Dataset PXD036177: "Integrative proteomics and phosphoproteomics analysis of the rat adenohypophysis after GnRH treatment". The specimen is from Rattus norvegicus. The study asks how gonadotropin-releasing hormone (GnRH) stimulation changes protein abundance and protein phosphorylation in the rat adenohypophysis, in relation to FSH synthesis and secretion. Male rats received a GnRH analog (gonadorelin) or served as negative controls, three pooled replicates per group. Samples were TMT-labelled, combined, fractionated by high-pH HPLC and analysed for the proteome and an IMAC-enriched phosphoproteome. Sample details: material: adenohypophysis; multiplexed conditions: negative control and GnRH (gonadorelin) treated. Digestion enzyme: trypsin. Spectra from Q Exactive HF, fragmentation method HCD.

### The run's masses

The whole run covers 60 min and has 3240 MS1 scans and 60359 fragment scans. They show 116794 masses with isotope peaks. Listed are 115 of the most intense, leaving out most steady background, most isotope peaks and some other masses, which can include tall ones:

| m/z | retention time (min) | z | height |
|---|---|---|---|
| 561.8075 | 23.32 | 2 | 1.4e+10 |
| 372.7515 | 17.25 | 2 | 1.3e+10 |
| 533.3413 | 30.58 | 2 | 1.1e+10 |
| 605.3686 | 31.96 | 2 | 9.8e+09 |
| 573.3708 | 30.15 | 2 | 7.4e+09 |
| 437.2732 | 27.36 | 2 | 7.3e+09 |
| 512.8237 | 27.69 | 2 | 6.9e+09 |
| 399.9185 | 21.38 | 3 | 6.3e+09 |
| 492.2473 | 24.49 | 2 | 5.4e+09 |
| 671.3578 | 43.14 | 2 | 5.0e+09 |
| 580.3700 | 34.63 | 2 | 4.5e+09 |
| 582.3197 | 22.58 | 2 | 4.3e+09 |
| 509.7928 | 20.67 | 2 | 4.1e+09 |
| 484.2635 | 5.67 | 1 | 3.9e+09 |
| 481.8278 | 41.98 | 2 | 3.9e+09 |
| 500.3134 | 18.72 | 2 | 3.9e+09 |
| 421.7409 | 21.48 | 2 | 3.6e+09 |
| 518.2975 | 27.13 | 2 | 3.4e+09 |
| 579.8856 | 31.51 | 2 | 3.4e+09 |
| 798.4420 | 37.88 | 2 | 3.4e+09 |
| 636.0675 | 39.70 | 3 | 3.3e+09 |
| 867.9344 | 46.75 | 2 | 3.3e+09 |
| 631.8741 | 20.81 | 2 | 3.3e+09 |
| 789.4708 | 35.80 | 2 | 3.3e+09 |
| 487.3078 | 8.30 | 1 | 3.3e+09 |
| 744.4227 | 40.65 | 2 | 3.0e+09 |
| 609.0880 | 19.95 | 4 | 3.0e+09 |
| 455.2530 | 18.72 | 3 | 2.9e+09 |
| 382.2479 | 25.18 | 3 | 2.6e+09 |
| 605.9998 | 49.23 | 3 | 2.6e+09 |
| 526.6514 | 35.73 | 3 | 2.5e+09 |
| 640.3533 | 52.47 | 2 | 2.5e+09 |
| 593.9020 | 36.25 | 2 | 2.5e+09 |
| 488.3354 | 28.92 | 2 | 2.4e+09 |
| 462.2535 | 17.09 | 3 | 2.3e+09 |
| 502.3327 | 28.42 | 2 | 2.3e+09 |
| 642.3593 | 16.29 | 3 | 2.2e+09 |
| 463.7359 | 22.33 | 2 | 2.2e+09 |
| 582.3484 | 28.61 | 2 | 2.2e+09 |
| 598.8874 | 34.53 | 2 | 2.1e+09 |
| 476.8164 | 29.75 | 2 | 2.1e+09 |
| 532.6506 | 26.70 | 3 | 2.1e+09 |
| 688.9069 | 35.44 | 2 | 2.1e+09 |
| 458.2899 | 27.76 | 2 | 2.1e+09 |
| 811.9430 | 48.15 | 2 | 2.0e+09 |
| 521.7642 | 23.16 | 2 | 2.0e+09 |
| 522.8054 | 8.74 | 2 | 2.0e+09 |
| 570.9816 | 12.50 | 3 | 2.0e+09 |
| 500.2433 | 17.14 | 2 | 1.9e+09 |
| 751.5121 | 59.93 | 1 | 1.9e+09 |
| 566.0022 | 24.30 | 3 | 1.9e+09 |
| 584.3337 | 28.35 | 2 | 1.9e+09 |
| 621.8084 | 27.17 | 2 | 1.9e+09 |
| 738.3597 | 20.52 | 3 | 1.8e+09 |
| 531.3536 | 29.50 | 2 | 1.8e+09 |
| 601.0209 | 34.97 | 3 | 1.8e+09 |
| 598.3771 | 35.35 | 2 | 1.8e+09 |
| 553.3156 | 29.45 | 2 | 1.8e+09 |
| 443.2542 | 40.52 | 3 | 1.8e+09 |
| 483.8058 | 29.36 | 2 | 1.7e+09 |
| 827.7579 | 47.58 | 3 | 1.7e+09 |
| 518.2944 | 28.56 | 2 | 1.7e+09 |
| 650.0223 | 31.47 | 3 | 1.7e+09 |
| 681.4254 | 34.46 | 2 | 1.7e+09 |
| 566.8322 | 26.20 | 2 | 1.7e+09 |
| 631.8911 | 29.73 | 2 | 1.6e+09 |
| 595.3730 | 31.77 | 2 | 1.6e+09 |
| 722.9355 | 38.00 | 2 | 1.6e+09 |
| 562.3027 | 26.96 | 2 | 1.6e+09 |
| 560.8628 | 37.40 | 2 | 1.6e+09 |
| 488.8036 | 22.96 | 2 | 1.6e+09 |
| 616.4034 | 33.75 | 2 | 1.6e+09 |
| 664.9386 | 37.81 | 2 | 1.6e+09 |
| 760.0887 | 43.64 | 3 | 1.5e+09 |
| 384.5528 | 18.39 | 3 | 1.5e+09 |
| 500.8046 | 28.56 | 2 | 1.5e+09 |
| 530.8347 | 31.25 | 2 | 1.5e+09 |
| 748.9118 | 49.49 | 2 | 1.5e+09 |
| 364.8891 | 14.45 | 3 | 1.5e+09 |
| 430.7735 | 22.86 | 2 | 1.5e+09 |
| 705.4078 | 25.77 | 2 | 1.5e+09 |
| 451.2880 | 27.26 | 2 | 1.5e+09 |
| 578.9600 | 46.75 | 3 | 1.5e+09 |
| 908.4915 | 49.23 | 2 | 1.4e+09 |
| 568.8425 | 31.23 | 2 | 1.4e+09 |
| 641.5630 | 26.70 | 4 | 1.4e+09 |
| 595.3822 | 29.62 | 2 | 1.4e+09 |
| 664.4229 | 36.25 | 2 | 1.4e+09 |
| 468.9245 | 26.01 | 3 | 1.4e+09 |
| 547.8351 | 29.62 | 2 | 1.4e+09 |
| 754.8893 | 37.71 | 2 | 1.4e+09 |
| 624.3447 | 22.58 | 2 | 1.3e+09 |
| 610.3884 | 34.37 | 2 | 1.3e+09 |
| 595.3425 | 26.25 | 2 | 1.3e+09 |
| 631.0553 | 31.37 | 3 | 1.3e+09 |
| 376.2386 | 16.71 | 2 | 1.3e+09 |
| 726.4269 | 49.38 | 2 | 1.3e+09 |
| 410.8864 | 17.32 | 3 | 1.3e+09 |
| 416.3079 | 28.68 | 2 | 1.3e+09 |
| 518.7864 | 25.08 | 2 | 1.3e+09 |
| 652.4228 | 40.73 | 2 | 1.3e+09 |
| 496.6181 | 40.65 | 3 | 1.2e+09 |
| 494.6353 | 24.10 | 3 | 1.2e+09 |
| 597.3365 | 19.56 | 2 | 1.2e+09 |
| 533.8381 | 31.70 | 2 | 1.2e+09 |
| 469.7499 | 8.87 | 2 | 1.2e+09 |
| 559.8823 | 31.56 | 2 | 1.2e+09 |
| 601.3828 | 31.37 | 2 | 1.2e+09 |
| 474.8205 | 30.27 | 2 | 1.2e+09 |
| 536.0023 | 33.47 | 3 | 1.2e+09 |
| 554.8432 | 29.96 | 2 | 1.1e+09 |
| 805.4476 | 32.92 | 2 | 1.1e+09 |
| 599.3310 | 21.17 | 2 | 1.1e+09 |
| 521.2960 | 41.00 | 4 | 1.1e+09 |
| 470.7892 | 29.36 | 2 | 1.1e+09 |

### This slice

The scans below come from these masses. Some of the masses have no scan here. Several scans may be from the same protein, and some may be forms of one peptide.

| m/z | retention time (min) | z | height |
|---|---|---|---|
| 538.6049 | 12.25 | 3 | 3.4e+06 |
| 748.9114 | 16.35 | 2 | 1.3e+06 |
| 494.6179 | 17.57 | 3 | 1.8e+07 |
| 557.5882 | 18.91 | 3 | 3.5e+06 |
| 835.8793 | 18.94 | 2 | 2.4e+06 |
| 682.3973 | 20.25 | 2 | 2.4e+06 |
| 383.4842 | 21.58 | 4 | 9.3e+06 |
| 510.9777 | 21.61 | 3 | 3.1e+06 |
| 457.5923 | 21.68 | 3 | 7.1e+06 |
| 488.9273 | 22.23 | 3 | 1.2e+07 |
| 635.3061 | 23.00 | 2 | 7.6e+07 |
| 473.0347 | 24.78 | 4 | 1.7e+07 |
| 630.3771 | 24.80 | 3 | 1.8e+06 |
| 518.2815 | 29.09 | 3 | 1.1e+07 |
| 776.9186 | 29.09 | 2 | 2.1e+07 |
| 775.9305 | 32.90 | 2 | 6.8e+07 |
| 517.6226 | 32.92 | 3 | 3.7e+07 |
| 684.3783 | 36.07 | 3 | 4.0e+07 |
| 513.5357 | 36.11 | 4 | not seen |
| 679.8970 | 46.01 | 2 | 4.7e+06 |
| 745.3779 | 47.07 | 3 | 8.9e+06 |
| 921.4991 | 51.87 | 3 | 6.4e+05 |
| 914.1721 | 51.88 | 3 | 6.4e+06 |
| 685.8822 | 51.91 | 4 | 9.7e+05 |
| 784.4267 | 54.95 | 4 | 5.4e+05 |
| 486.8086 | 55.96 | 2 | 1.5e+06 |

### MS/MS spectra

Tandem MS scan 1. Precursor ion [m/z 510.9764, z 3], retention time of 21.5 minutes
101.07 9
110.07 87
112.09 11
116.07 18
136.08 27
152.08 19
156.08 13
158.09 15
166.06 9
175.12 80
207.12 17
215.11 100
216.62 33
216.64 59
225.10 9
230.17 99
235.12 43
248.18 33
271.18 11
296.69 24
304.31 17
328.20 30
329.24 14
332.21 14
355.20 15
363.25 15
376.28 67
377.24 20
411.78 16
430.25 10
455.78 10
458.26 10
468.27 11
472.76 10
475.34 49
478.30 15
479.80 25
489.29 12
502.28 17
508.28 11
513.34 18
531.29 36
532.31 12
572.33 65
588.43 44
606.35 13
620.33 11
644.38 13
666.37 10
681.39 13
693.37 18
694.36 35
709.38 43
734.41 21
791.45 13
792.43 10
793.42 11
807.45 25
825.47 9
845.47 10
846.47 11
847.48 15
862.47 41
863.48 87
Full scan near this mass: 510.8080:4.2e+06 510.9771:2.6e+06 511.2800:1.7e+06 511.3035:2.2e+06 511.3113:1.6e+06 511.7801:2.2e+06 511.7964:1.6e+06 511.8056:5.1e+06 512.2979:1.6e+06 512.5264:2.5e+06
Possible peptides:
  [TMT6plex]-NLDHPHIVK[TMT6plex] (0.99)
Assigned peaks: {"y1": 376.28, "y2": 475.34, "y3": 588.43, "y4++": 363.25, "y5++": 411.78, "b3": 572.33, "b4": 709.38, "b4++": 355.20, "a4": 681.39, "imm H": 110.07, "cleaved tag": 230.17}

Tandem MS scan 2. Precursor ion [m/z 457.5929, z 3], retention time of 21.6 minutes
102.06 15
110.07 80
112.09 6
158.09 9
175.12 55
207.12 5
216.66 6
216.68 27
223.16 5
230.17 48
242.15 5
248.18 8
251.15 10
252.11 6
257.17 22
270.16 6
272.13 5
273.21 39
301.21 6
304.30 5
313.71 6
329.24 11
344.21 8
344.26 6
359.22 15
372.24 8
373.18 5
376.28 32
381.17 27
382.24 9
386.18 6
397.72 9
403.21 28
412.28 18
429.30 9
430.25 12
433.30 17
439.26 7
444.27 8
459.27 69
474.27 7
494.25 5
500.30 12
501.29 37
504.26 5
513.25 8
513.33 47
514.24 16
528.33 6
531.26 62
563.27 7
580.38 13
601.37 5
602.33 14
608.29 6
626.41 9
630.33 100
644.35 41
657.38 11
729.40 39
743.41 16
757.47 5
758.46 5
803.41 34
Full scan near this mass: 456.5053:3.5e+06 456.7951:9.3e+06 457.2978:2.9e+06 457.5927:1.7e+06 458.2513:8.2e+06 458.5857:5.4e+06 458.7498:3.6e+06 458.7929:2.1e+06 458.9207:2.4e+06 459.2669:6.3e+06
Possible peptides:
  [TMT6plex]-C[Trioxidation]INHLHK[TMT6plex] (0.90)
Assigned peaks: {"y1": 376.28, "y2": 513.33, "y2++": 257.17, "y3++": 313.71, "y4++": 382.24, "y5++": 439.26, "b1": 381.17, "b2": 494.25, "b3": 608.29, "b4++": 373.18, "imm H": 110.07, "cleaved tag": 230.17}

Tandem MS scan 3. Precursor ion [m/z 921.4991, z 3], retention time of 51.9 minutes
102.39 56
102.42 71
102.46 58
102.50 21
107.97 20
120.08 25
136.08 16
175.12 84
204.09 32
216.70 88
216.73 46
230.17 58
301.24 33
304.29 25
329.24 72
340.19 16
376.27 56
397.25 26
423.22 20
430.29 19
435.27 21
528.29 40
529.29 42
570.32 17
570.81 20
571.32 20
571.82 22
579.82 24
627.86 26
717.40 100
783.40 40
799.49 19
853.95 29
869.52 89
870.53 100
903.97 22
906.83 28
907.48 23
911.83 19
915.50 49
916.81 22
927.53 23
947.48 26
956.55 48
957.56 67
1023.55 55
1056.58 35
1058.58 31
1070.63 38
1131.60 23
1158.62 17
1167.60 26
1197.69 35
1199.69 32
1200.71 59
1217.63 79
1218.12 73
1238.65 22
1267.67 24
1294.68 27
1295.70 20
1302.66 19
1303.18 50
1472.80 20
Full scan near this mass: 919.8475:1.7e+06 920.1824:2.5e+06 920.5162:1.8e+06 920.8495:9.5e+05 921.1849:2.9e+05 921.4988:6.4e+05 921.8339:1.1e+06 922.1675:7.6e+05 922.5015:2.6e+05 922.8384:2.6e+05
Possible peptides:
  [TMT6plex]-VTASEPLETLGSEGALSPGGVASLLR and a sodium ion in place of a proton (+21.982 Da), position not fixed by the fragments (0.40)
Assigned peaks: {"y1": 175.12, "y9": 869.52, "y9++": 435.27, "y10": 956.55, "y13": 1197.69, "y18++": 853.95, "y21++": 1023.55, "y23++": 1131.60, "y25++": 1217.63, "b1": 329.24, "b2": 430.29, "b5": 717.40, "b7": 927.53, "b8": 1056.58, "a1": 301.24, "prec-H2O+++": 915.50, "int. EPL": 340.19, "cleaved tag": 230.17}

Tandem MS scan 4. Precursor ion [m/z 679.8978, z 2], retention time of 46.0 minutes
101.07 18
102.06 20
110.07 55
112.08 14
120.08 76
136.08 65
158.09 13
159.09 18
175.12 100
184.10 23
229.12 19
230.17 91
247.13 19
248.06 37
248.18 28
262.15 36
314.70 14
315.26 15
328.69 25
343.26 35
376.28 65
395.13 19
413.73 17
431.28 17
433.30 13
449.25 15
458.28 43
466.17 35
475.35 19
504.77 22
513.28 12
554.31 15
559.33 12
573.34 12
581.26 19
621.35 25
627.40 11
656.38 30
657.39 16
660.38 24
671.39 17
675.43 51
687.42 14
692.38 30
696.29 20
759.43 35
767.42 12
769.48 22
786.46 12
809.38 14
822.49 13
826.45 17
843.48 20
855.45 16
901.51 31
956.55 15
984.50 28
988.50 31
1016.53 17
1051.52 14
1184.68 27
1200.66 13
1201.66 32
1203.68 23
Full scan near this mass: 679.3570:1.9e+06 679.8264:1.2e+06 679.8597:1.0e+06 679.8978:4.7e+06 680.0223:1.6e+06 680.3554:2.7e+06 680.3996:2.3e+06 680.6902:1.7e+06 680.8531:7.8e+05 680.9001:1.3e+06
Possible peptides:
  [TMT6plex]-LDTVQGILDR (0.99)
Assigned peaks: {"y1": 175.12, "y5": 573.34, "y8": 901.51, "y9": 1016.53, "b1": 343.26, "b2": 458.28, "b3": 559.33, "b5": 786.46, "b6": 843.48, "b9": 1184.68, "y1-NH3": 158.09, "b6-NH3": 826.45, "a1": 315.26, "prec-NH3++": 671.39, "imm Q": 101.07, "cleaved tag": 230.17}

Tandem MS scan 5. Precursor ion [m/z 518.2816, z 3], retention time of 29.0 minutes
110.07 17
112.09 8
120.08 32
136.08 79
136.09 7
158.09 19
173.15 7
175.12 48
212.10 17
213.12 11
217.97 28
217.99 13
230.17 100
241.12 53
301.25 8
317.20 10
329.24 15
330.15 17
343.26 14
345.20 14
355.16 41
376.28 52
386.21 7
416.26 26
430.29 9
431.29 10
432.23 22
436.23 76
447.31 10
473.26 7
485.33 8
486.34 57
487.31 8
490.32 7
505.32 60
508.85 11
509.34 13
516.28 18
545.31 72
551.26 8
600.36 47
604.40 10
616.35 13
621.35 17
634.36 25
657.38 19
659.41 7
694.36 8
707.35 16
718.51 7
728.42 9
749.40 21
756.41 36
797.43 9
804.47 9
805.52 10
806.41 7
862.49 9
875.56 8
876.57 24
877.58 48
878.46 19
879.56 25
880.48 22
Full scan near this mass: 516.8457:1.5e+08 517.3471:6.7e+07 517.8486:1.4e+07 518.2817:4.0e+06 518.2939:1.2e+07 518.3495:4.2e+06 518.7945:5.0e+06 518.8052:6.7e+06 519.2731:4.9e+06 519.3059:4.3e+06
Possible peptides:
  [TMT6plex]-DSLPNYEEK[TMT6plex] (0.99)
Assigned peaks: {"y1": 376.28, "y2": 505.32, "y3": 634.36, "y4": 797.43, "b1": 345.20, "b2": 432.23, "b3": 545.31, "b5": 756.41, "y2-H2O": 487.31, "y3-H2O": 616.35, "a1": 317.20, "imm Y": 136.08, "cleaved tag": 230.17}

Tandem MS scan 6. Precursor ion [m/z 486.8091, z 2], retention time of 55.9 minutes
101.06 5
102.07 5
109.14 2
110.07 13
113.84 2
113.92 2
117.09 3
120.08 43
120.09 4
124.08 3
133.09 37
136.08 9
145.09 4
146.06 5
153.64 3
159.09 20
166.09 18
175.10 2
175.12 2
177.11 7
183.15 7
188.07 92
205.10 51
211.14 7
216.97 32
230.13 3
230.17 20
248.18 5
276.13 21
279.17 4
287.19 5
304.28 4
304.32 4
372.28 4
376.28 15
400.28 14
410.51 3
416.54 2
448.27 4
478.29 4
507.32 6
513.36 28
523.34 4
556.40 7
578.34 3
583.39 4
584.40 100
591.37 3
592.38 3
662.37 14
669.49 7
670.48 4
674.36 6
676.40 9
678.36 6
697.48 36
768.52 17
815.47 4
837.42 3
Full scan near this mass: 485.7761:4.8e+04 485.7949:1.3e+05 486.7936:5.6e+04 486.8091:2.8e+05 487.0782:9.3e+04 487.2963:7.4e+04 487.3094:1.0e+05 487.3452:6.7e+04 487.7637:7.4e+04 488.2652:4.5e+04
Possible peptides:
  [TMT6plex]-GILAIAW (0.98)
Assigned peaks: {"y1": 205.10, "y2": 276.13, "b1": 287.19, "b2": 400.28, "b3": 513.36, "b4": 584.40, "b5": 697.48, "b6": 768.52, "a2": 372.28, "a4": 556.40, "a5": 669.49, "imm W": 159.09, "cleaved tag": 230.17}

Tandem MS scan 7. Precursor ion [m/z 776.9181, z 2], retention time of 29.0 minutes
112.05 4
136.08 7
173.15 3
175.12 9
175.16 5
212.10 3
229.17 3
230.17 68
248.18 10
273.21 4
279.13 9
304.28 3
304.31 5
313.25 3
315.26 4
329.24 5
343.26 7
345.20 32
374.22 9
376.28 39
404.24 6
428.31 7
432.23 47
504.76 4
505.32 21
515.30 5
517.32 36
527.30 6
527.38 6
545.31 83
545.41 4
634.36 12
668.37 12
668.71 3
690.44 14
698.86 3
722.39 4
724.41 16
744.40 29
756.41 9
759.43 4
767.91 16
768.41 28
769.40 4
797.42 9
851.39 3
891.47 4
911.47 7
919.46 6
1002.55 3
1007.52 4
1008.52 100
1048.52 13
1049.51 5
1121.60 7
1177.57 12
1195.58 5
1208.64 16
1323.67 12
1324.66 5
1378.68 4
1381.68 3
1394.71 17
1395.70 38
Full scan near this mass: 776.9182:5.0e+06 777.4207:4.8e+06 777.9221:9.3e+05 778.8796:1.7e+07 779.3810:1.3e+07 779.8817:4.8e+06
The same neutral mass as scan 5, in a different charge state and at about the same time. The peaks in common include that scan's b1, b2, b3, b5, y1, y2, y3 and y4.
Possible peptides:
  [TMT6plex]-DSLPNYEEK[TMT6plex] (0.99)
Assigned peaks: {"y1": 376.28, "y2": 505.32, "y3": 634.36, "y4": 797.42, "y5": 911.47, "y6": 1008.52, "y6++": 504.76, "y7": 1121.60, "y8": 1208.64, "b1": 345.20, "b2": 432.23, "b3": 545.31, "b5": 756.41, "b6": 919.46, "b7": 1048.52, "b8": 1177.57, "b3-H2O": 527.30, "a2": 404.24, "a3": 517.32, "prec-H2O++": 767.91, "prec-NH3++": 768.41, "int. PN": 212.10, "imm Y": 136.08, "cleaved tag": 230.17}

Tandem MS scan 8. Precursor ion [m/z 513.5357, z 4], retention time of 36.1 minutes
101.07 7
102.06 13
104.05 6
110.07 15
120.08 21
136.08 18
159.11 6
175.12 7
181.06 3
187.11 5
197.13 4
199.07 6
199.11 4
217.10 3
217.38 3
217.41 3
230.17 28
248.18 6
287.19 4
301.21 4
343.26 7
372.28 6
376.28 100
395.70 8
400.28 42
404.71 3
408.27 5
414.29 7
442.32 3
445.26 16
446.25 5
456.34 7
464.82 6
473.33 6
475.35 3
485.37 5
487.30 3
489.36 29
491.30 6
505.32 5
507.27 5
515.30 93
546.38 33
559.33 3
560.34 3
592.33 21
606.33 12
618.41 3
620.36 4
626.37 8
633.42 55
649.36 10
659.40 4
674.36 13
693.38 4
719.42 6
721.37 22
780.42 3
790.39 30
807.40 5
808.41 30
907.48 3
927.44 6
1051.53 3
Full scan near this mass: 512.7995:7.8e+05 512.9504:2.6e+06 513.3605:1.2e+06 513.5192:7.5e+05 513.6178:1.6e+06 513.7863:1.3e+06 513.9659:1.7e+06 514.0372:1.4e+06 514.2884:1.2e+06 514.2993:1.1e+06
Possible peptides:
  [TMT6plex]-GLPEQLQEHAIDDK[TMT6plex] (0.99)
Assigned peaks: {"y1": 376.28, "y2": 491.30, "y3": 606.33, "y4": 719.42, "y9++": 649.36, "b1": 287.19, "b2": 400.28, "b4": 626.37, "a2": 372.28, "imm Q": 101.07, "imm E": 102.06, "imm H": 110.07, "cleaved tag": 230.17}
Further peaks fit a co-eluting peptide: [TMT6plex]-GGTFESVSGIK[TMT6plex] [z=3] - b3 445.26, y2 489.36, y3 546.38, b4 592.33, y4 633.42, b5 721.37, b6 808.41, b7 907.48, b9 1051.53

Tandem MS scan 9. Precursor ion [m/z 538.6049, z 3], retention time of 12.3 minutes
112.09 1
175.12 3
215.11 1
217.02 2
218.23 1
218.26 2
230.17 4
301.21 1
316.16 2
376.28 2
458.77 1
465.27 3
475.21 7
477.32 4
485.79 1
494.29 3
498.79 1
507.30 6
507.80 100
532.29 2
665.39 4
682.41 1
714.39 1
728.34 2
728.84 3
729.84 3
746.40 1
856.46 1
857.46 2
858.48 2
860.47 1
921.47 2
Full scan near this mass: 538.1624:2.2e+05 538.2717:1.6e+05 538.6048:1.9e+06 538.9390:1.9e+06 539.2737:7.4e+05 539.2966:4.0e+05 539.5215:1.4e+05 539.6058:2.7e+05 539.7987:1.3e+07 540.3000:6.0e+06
Possible peptides:
  [TMT6plex]-RC[Carbamidomethyl]C[Carbamidomethyl]QDGMTK[TMT6plex] (0.90)
Assigned peaks: {"y1": 376.28, "y2": 477.32, "y4": 665.39, "b5++": 475.21, "imm R-NH3": 112.09, "cleaved tag": 230.17}

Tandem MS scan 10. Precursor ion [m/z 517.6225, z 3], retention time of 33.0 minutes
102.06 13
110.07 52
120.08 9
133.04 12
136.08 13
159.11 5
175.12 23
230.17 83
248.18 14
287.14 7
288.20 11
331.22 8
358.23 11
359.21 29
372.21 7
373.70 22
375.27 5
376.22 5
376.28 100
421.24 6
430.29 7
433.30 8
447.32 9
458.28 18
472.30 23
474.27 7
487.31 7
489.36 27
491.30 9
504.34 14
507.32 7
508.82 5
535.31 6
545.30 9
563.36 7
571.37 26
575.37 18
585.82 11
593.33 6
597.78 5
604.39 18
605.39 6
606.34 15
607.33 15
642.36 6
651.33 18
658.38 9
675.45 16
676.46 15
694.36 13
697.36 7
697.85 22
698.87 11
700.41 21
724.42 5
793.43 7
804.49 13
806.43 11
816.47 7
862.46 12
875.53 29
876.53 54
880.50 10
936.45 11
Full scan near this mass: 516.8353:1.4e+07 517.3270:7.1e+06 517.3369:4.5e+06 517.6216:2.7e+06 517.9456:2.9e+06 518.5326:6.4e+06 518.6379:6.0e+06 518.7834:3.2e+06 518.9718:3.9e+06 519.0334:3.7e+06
Possible peptides:
  [TMT6plex]-EIVESC[Carbamidomethyl]DLK[TMT6plex] (0.99)
Assigned peaks: {"y1": 376.28, "y2": 489.36, "y3": 604.39, "b1": 359.21, "b2": 472.30, "b3": 571.37, "b4": 700.41, "y4-H2O++": 373.70, "a1": 331.22, "imm E": 102.06, "imm C(cam)": 133.04, "cleaved tag": 230.17}

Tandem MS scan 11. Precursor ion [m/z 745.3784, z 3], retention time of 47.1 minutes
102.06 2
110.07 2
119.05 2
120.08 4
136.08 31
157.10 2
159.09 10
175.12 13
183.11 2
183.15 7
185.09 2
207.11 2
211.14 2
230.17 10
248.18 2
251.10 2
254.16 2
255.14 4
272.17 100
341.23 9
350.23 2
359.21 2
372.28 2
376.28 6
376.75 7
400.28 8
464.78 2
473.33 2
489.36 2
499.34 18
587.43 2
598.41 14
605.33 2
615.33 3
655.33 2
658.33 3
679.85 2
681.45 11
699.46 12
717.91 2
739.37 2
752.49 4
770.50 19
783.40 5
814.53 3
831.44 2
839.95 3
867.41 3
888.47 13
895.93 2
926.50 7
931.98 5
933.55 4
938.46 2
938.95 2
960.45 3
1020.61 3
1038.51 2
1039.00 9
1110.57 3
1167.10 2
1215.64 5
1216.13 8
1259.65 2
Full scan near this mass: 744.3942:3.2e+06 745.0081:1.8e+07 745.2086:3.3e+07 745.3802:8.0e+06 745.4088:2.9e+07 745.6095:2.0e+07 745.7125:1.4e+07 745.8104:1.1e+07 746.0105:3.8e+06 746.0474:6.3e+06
Possible peptides: no peptide assigned

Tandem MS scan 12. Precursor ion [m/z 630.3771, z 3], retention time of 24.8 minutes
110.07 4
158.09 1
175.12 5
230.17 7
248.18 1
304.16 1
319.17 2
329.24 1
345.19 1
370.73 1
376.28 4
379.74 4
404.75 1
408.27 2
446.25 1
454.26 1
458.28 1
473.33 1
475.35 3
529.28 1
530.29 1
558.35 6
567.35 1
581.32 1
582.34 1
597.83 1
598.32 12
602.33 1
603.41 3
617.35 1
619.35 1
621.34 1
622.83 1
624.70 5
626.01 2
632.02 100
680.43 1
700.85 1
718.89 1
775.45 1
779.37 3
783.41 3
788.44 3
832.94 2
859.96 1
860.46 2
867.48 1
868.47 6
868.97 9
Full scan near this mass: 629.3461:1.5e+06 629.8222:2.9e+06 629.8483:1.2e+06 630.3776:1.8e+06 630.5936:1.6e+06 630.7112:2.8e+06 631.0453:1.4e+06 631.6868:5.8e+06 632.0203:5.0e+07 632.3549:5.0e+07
Possible peptides:
  [TMT6plex]-SHLLQLNNHQVK[TMT6plex] (0.90)
Assigned peaks: {"y1": 376.28, "y2": 475.35, "y4++": 370.73, "b2": 454.26, "b3": 567.35, "b4": 680.43, "b5++": 404.75, "prec-NH3+++": 624.70, "imm H": 110.07, "cleaved tag": 230.17}

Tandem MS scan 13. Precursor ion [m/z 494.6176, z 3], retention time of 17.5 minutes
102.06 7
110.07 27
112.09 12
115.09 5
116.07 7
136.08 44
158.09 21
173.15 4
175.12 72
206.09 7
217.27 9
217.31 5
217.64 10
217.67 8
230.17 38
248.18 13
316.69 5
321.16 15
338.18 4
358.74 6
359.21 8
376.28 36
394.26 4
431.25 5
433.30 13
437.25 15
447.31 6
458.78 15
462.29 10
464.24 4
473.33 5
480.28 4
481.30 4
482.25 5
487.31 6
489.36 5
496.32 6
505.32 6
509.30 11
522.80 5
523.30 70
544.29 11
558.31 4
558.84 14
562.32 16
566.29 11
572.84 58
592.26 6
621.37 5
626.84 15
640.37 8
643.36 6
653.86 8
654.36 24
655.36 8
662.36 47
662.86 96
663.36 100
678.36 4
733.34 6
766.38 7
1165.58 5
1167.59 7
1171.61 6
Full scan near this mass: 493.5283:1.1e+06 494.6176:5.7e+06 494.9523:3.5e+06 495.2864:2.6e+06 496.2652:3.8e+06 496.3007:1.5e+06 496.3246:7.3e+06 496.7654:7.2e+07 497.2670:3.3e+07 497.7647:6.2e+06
Possible peptides:
  [TMT6plex]-EK[TMT6plex]AEEVYR (0.99)
Assigned peaks: {"y1": 175.12, "y2": 338.18, "y3": 437.25, "y4": 566.29, "y6": 766.38, "y7++": 562.32, "b1": 359.21, "b2++": 358.74, "b3++": 394.26, "b4++": 458.78, "b5++": 523.30, "b6++": 572.84, "b7++": 654.36, "y1-NH3": 158.09, "y2-NH3": 321.16, "imm E": 102.06, "imm R-NH3": 112.09, "imm Y": 136.08, "cleaved tag": 230.17}

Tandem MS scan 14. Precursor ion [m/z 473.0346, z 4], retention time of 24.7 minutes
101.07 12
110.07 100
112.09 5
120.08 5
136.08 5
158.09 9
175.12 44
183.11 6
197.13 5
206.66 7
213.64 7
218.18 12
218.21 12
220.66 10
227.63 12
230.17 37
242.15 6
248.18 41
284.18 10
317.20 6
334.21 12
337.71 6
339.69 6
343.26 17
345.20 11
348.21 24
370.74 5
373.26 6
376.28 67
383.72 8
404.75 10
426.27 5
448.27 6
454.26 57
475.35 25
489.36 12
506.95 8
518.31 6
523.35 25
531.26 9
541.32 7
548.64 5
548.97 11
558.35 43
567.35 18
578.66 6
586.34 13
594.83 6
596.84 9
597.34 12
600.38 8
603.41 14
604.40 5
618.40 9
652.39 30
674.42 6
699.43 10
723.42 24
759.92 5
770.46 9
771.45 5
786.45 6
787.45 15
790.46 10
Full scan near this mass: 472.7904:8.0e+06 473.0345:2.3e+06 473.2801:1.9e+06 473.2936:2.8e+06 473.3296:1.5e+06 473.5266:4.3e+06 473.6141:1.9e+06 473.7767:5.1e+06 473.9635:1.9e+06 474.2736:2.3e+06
Same neutral mass as scan 12, in a different charge state and at about the same time. Shared peaks include scan 12's b2, b3, b5++, y1, y2 and y4++.
Possible peptides:
  [TMT6plex]-SHLLQLNNHQVK[TMT6plex] (0.99)
Assigned peaks: {"y1": 376.28, "y2": 475.35, "y3": 603.41, "y4++": 370.74, "y7++": 541.32, "b1": 317.20, "b2": 454.26, "b2++": 227.63, "b3": 567.35, "b3++": 284.18, "b5++": 404.75, "b7++": 518.31, "y8-NH3++": 596.84, "a2": 426.27, "imm Q": 101.07, "imm H": 110.07, "cleaved tag": 230.17, "y8-NH3++ iso1": 597.34}

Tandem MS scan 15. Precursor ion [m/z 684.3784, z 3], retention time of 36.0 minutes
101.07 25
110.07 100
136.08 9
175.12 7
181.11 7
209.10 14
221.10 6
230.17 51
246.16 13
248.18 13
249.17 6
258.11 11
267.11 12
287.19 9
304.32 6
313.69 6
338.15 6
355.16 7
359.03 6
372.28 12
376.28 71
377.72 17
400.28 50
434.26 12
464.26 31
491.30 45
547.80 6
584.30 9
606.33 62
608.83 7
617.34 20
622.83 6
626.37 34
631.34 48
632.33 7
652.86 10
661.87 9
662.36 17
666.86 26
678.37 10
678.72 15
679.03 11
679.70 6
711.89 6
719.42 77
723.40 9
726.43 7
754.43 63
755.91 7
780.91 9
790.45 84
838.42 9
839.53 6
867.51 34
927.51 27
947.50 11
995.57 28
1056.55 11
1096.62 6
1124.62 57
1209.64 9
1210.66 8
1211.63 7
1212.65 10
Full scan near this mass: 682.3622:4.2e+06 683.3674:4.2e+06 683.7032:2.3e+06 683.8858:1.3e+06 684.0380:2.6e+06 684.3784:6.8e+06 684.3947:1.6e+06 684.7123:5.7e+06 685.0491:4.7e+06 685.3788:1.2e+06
The same neutral mass as scan 8, in a different charge state and at about the same time. Shared peaks include scan 8's b1, b2, b4, y1, y2, y3 and y4.
Possible peptides:
  [TMT6plex]-GLPEQLQEHAIDDK[TMT6plex] (0.99)
Assigned peaks: {"y1": 376.28, "y2": 491.30, "y2++": 246.16, "y3": 606.33, "y4": 719.42, "y5": 790.45, "y6": 927.51, "y6++": 464.26, "y7": 1056.55, "b1": 287.19, "b2": 400.28, "b4": 626.37, "b5": 754.43, "b6": 867.51, "b7": 995.57, "b8": 1124.62, "b9++": 631.34, "b10++": 666.86, "b11++": 723.40, "b12++": 780.91, "b13++": 838.42, "y8-NH3++": 584.30, "b9-NH3++": 622.83, "a2": 372.28, "a5": 726.43, "a6": 839.53, "a8": 1096.62, "prec-H2O+++": 678.37, "int. HA-CO": 181.11, "int. HA": 209.10, "int. EQ": 258.11, "int. EH": 267.11, "int. EHA": 338.15, "int. PEQ": 355.16, "imm Q": 101.07, "imm H": 110.07, "cleaved tag": 230.17}

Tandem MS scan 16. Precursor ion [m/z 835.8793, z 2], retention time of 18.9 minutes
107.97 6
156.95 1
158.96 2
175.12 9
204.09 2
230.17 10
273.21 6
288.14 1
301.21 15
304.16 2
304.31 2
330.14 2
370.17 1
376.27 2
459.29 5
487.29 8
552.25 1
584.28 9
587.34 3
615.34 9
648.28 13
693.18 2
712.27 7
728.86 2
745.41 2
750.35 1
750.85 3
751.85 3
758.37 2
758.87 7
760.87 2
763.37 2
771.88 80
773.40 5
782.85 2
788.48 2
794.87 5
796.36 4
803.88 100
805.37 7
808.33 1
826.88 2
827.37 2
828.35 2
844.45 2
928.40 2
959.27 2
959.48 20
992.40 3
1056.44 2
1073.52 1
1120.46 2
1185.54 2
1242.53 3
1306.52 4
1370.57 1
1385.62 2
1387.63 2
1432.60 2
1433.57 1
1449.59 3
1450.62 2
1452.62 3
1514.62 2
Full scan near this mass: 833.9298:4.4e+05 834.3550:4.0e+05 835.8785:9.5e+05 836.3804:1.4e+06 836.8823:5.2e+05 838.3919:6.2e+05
Possible peptides:
  [TMT6plex]-AWQGTADGGM[Oxidation]M[Oxidation]ER (0.99)
Assigned peaks: {"y1": 175.12, "y2": 304.16, "y6": 712.27, "b1": 301.21, "b2": 487.29, "b3": 615.34, "b5": 773.40, "b6": 844.45, "b7": 959.48, "b9": 1073.52, "y6-CH4SO": 648.28, "y11-CH4SO": 1120.46, "a1": 273.21, "a2": 459.29, "a3": 587.34, "a5": 745.41, "prec-CH4SO++": 803.88, "prec-H2O++": 826.88, "prec-NH3++": 827.37, "cleaved tag": 230.17}

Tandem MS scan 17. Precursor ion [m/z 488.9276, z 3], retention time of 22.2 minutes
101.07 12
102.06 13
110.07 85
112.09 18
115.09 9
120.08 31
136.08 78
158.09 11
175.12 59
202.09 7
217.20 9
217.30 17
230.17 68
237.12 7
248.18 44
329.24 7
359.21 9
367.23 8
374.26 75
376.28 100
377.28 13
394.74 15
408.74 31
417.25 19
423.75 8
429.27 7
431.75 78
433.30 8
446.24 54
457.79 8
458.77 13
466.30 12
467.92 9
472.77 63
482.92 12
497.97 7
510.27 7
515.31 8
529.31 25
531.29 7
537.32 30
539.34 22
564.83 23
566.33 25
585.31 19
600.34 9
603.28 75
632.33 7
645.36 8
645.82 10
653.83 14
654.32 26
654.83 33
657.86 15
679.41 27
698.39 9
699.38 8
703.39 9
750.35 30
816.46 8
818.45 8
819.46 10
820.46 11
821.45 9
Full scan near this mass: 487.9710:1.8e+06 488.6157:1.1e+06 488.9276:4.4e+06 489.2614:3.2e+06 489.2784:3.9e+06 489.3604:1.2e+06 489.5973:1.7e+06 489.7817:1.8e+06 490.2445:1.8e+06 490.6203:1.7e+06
Possible peptides:
  [TMT6plex]-EEDFIRPSSR (0.98)
Assigned peaks: {"y1": 175.12, "y4": 446.24, "y7++": 431.75, "b1": 359.21, "b3": 603.28, "b4": 750.35, "b6++": 510.27, "b9++": 645.82, "y1-NH3": 158.09, "y5-NH3": 585.31, "y6-NH3": 698.39, "prec-H2O+++": 482.92, "imm E": 102.06, "imm R-NH3": 112.09, "imm F": 120.08, "cleaved tag": 230.17}

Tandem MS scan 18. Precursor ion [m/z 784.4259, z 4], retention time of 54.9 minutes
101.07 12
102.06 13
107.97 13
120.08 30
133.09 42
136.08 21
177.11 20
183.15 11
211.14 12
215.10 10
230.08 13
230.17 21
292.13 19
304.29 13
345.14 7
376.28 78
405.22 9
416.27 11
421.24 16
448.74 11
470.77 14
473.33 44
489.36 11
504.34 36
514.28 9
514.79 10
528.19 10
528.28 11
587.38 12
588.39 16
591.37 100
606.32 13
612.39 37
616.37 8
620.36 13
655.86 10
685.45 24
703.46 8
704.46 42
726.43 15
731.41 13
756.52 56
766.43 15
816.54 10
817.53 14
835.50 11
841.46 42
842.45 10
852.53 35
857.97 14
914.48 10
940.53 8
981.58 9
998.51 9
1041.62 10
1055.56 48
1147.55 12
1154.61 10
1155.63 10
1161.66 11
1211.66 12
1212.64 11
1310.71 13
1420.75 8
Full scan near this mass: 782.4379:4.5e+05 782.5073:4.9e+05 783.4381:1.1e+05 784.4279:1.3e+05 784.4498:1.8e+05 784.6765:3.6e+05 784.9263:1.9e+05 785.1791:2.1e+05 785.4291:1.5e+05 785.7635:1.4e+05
Possible peptides:
  [TMT6plex]-VSPVNDVDVGVYQLMQSEQLLSQK[TMT6plex] (0.99)
Assigned peaks: {"y1": 376.28, "y2": 504.34, "y3": 591.37, "y4": 704.46, "y5": 817.53, "y8": 1161.66, "y10": 1420.75, "b2": 416.27, "b4": 612.39, "b5": 726.43, "b6": 841.46, "b7": 940.53, "b8": 1055.56, "b9": 1154.61, "b10": 1211.66, "b11": 1310.71, "int. DV": 215.10, "int. ND": 230.08, "int. YQ": 292.13, "int. QSE": 345.14, "imm Q": 101.07, "imm E": 102.06, "imm Y": 136.08, "cleaved tag": 230.17}

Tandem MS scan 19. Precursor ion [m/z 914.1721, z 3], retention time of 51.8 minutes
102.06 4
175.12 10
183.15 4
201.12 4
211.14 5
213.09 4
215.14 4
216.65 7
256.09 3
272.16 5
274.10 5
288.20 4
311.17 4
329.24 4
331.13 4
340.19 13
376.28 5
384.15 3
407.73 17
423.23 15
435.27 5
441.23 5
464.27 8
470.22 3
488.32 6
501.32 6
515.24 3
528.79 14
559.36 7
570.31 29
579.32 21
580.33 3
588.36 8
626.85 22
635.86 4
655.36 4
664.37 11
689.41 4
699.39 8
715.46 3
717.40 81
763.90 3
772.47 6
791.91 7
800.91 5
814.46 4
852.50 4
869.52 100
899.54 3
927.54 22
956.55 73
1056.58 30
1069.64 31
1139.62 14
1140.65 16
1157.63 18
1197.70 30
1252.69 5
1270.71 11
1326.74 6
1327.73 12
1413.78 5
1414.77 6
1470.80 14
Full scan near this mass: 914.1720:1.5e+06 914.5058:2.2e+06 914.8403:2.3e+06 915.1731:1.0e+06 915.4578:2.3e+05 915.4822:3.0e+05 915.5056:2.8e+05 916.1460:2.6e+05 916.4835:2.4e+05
Possible peptides:
  [TMT6plex]-VTASEPLETLGSEGALSPGGVASLLR (0.99)
Assigned peaks: {"y1": 175.12, "y2": 288.20, "y4": 488.32, "y5": 559.36, "y8": 772.47, "y9": 869.52, "y9++": 435.27, "y10": 956.55, "y11": 1069.64, "y13": 1197.70, "y14": 1326.74, "y15": 1413.78, "y16": 1470.80, "b1": 329.24, "b3": 501.32, "b4": 588.36, "b5": 717.40, "b6": 814.46, "b7": 927.54, "b8": 1056.58, "b9": 1157.63, "b10": 1270.71, "b11": 1327.73, "b12": 1414.77, "y9-NH3": 852.50, "y14-NH3++": 655.36, "b5-H2O": 699.39, "b9-H2O": 1139.62, "b10-H2O": 1252.69, "a5": 689.41, "a7": 899.54, "int. PL-CO": 183.15, "int. LS": 201.12, "int. PL": 211.14, "int. TL": 215.14, "int. GSE-H2O": 256.09, "int. TLG": 272.16, "int. GSE": 274.10, "int. PGGV": 311.17, "int. GSEG": 331.13, "int. EPL": 340.19, "int. PLET": 441.23, "imm E": 102.06}

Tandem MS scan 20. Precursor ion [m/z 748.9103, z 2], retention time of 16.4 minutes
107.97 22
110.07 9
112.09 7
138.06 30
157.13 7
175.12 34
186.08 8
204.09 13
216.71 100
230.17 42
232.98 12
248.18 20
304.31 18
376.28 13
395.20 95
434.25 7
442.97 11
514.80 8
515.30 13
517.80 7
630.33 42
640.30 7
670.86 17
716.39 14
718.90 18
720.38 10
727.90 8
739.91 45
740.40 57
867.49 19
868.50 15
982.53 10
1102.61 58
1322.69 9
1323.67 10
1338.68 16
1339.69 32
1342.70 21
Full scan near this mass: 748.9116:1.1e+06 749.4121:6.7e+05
Possible peptides:
  [TMT6plex]-GVEDK[TMT6plex]DGYR (0.90)
Assigned peaks: {"y1": 175.12, "y3": 395.20, "y5": 867.49, "y5++": 434.25, "b3": 515.30, "b4": 630.33, "b6": 1102.61, "b8": 1322.69, "prec-H2O++": 739.91, "imm R-NH3": 112.09, "cleaved tag": 230.17}

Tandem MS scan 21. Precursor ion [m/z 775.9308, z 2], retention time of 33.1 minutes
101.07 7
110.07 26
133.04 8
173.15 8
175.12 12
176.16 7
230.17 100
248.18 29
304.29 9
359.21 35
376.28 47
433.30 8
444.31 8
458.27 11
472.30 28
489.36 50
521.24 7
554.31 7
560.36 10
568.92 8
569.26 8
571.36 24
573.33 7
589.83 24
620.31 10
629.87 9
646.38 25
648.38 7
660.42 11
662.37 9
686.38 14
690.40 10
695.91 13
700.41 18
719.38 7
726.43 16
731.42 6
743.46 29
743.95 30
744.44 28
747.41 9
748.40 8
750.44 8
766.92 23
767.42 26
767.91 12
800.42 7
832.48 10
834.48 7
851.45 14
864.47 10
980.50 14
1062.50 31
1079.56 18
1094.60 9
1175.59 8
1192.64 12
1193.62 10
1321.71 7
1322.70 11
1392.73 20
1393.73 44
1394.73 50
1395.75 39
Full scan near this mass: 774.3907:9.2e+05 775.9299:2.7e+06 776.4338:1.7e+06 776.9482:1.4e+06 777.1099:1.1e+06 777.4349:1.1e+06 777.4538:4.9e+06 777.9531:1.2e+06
The same neutral mass as scan 10, in a different charge state and at about the same time. Shared peaks include scan 10's b1, b2, b3, b4, y1 and y2.
Possible peptides:
  [TMT6plex]-EIVESC[Carbamidomethyl]DLK[TMT6plex] (0.99)
Assigned peaks: {"y1": 376.28, "y2": 489.36, "y5": 851.45, "y6": 980.50, "y7": 1079.56, "y8": 1192.64, "b1": 359.21, "b2": 472.30, "b3": 571.36, "b4": 700.41, "b7": 1062.50, "b8": 1175.59, "a2": 444.31, "prec-H2O++": 766.92, "prec-NH3++": 767.42, "imm C(cam)": 133.04, "cleaved tag": 230.17}

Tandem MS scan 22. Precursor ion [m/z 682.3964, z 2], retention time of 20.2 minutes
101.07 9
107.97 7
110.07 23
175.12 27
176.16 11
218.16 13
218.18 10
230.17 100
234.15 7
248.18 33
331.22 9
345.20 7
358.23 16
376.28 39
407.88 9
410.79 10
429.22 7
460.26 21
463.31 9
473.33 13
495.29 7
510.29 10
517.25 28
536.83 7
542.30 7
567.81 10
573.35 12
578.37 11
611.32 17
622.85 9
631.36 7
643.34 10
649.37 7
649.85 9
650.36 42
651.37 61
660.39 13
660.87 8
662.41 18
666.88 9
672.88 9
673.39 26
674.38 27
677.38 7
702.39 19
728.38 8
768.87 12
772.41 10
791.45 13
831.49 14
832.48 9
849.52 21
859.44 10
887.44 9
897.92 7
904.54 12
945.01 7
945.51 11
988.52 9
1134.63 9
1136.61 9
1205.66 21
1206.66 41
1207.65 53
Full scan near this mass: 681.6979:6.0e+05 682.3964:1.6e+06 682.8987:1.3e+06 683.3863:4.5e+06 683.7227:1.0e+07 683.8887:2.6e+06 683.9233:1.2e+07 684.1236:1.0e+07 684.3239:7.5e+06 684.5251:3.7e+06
Possible peptides:
  [TMT6plex]-TEIEGTQK[TMT6plex] (0.99)
Assigned peaks: {"y1": 376.28, "y4": 662.41, "y5": 791.45, "y6": 904.54, "b1": 331.22, "b2": 460.26, "b3": 573.35, "b4": 702.39, "b7": 988.52, "prec-H2O++": 673.39, "imm Q": 101.07, "cleaved tag": 230.17}

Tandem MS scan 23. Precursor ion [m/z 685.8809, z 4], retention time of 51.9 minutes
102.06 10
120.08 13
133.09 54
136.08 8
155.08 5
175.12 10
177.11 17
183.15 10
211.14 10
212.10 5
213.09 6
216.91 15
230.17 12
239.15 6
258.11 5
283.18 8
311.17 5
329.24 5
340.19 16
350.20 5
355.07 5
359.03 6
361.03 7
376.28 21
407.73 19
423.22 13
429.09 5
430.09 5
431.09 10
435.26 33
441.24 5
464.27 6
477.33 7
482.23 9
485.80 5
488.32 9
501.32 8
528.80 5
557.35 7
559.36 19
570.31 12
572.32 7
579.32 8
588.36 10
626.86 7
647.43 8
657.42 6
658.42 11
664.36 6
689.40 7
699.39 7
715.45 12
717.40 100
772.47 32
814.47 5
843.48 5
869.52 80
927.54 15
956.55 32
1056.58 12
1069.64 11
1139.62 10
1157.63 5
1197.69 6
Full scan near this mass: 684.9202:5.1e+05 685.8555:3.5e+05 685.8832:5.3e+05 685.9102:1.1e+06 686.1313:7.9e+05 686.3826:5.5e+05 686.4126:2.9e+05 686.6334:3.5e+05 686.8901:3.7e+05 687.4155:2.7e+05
Same neutral mass as scan 19, at another charge and at about the same time. Shared peaks include scan 19's y4, y5, y8, y9, y9++, y10, y11 and y13.
Possible peptides:
  [TMT6plex]-VTASEPLETLGSEGALSPGGVASLLR (0.99)
Assigned peaks: {"y1": 175.12, "y4": 488.32, "y5": 559.36, "y7": 715.45, "y8": 772.47, "y9": 869.52, "y9++": 435.26, "y10": 956.55, "y11": 1069.64, "y13": 1197.69, "b1": 329.24, "b3": 501.32, "b4": 588.36, "b5": 717.40, "b7": 927.54, "b8": 1056.58, "b9": 1157.63, "b5-H2O": 699.39, "b9-H2O": 1139.62, "a5": 689.40, "int. PG": 155.08, "int. PL-CO": 183.15, "int. PL": 211.14, "int. PGG": 212.10, "int. EGA": 258.11, "int. PGGV": 311.17, "int. EPL": 340.19, "int. PLET": 441.24, "imm E": 102.06, "cleaved tag": 230.17}

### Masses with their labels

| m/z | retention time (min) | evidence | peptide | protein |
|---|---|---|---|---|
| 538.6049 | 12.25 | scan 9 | [TMT6plex]-RC[Carbamidomethyl]C[Carbamidomethyl]QDGMTK[TMT6plex] | C4 |
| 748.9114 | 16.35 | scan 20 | [TMT6plex]-GVEDK[TMT6plex]DGYR | C4 |
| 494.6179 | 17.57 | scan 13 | [TMT6plex]-EK[TMT6plex]AEEVYR | Chmp7 |
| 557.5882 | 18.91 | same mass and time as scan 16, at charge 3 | [TMT6plex]-AWQGTADGGM[Oxidation]M[Oxidation]ER | Safb |
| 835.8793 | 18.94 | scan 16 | [TMT6plex]-AWQGTADGGM[Oxidation]M[Oxidation]ER | Safb |
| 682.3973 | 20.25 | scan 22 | [TMT6plex]-TEIEGTQK[TMT6plex] | Ptk2b |
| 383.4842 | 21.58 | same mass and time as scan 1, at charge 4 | [TMT6plex]-NLDHPHIVK[TMT6plex] | Ptk2b |
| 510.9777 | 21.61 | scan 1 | [TMT6plex]-NLDHPHIVK[TMT6plex] | Ptk2b |
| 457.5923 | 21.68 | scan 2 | [TMT6plex]-C[Trioxidation]INHLHK[TMT6plex] | Safb |
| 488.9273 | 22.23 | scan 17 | [TMT6plex]-EEDFIRPSSR | Ptk2b |
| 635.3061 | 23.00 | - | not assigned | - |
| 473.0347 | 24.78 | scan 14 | [TMT6plex]-SHLLQLNNHQVK[TMT6plex] | C4 |
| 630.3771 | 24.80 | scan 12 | [TMT6plex]-SHLLQLNNHQVK[TMT6plex] | C4 |
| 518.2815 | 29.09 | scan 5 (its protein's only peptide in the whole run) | [TMT6plex]-DSLPNYEEK[TMT6plex] | Adi1 (rests on one peptide) |
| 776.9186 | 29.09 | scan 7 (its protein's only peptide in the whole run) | [TMT6plex]-DSLPNYEEK[TMT6plex] | Adi1 (rests on one peptide) |
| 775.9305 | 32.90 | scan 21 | [TMT6plex]-EIVESC[Carbamidomethyl]DLK[TMT6plex] | Sec31a |
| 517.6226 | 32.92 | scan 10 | [TMT6plex]-EIVESC[Carbamidomethyl]DLK[TMT6plex] | Sec31a |
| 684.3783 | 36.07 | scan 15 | [TMT6plex]-GLPEQLQEHAIDDK[TMT6plex] | a variant or close relative of Safb |
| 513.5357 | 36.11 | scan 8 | [TMT6plex]-GLPEQLQEHAIDDK[TMT6plex] | a variant or close relative of Safb |
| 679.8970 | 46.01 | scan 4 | [TMT6plex]-LDTVQGILDR | Chmp7 |
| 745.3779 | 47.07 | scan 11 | not assigned | - |
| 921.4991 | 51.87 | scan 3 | [TMT6plex]-VTASEPLETLGSEGALSPGGVASLLR plus a sodium ion in place of a proton (+21.982 Da), site not determined (only a guess) | C4, if the peptide is right |
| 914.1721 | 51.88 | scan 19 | [TMT6plex]-VTASEPLETLGSEGALSPGGVASLLR | C4 |
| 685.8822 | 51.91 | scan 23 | [TMT6plex]-VTASEPLETLGSEGALSPGGVASLLR | C4 |
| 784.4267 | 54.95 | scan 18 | [TMT6plex]-VSPVNDVDVGVYQLMQSEQLLSQK[TMT6plex] | Chmp7 |
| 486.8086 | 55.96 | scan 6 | [TMT6plex]-GILAIAW | Sec31a |

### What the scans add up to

- Scans 1, 17 and 22: 3 peptides of Protein-tyrosine kinase 2-beta (Ptk2b, P70600). These scans cover residues 480-488, 781-790 and 937-944 of its 1009 residues.
- Scans 2, 8, 15 and 16: 3 peptides of Scaffold attachment factor B1 (Safb, O88453) or of its close relatives.
- Scans 4, 13 and 18: 3 peptides of Charged multivesicular body protein 7 (Chmp7, D4A7H9). These scans cover residues 158-165, 231-254 and 302-311 of its 450 residues.
- Scans 6, 10 and 21: 2 peptides of Protein transport protein Sec31A (Sec31a, Q9Z2Q1). These scans cover residues 262-268 and 639-647 of its 1249 residues.
- Scans 9, 12, 14, 19, 20 and 23: 4 peptides of Complement C4 (C4, P08649). These scans cover residues 699-707, 975-1000, 1336-1347 and 1598-1606 of its 1737 residues. Scan 3 may belong here too.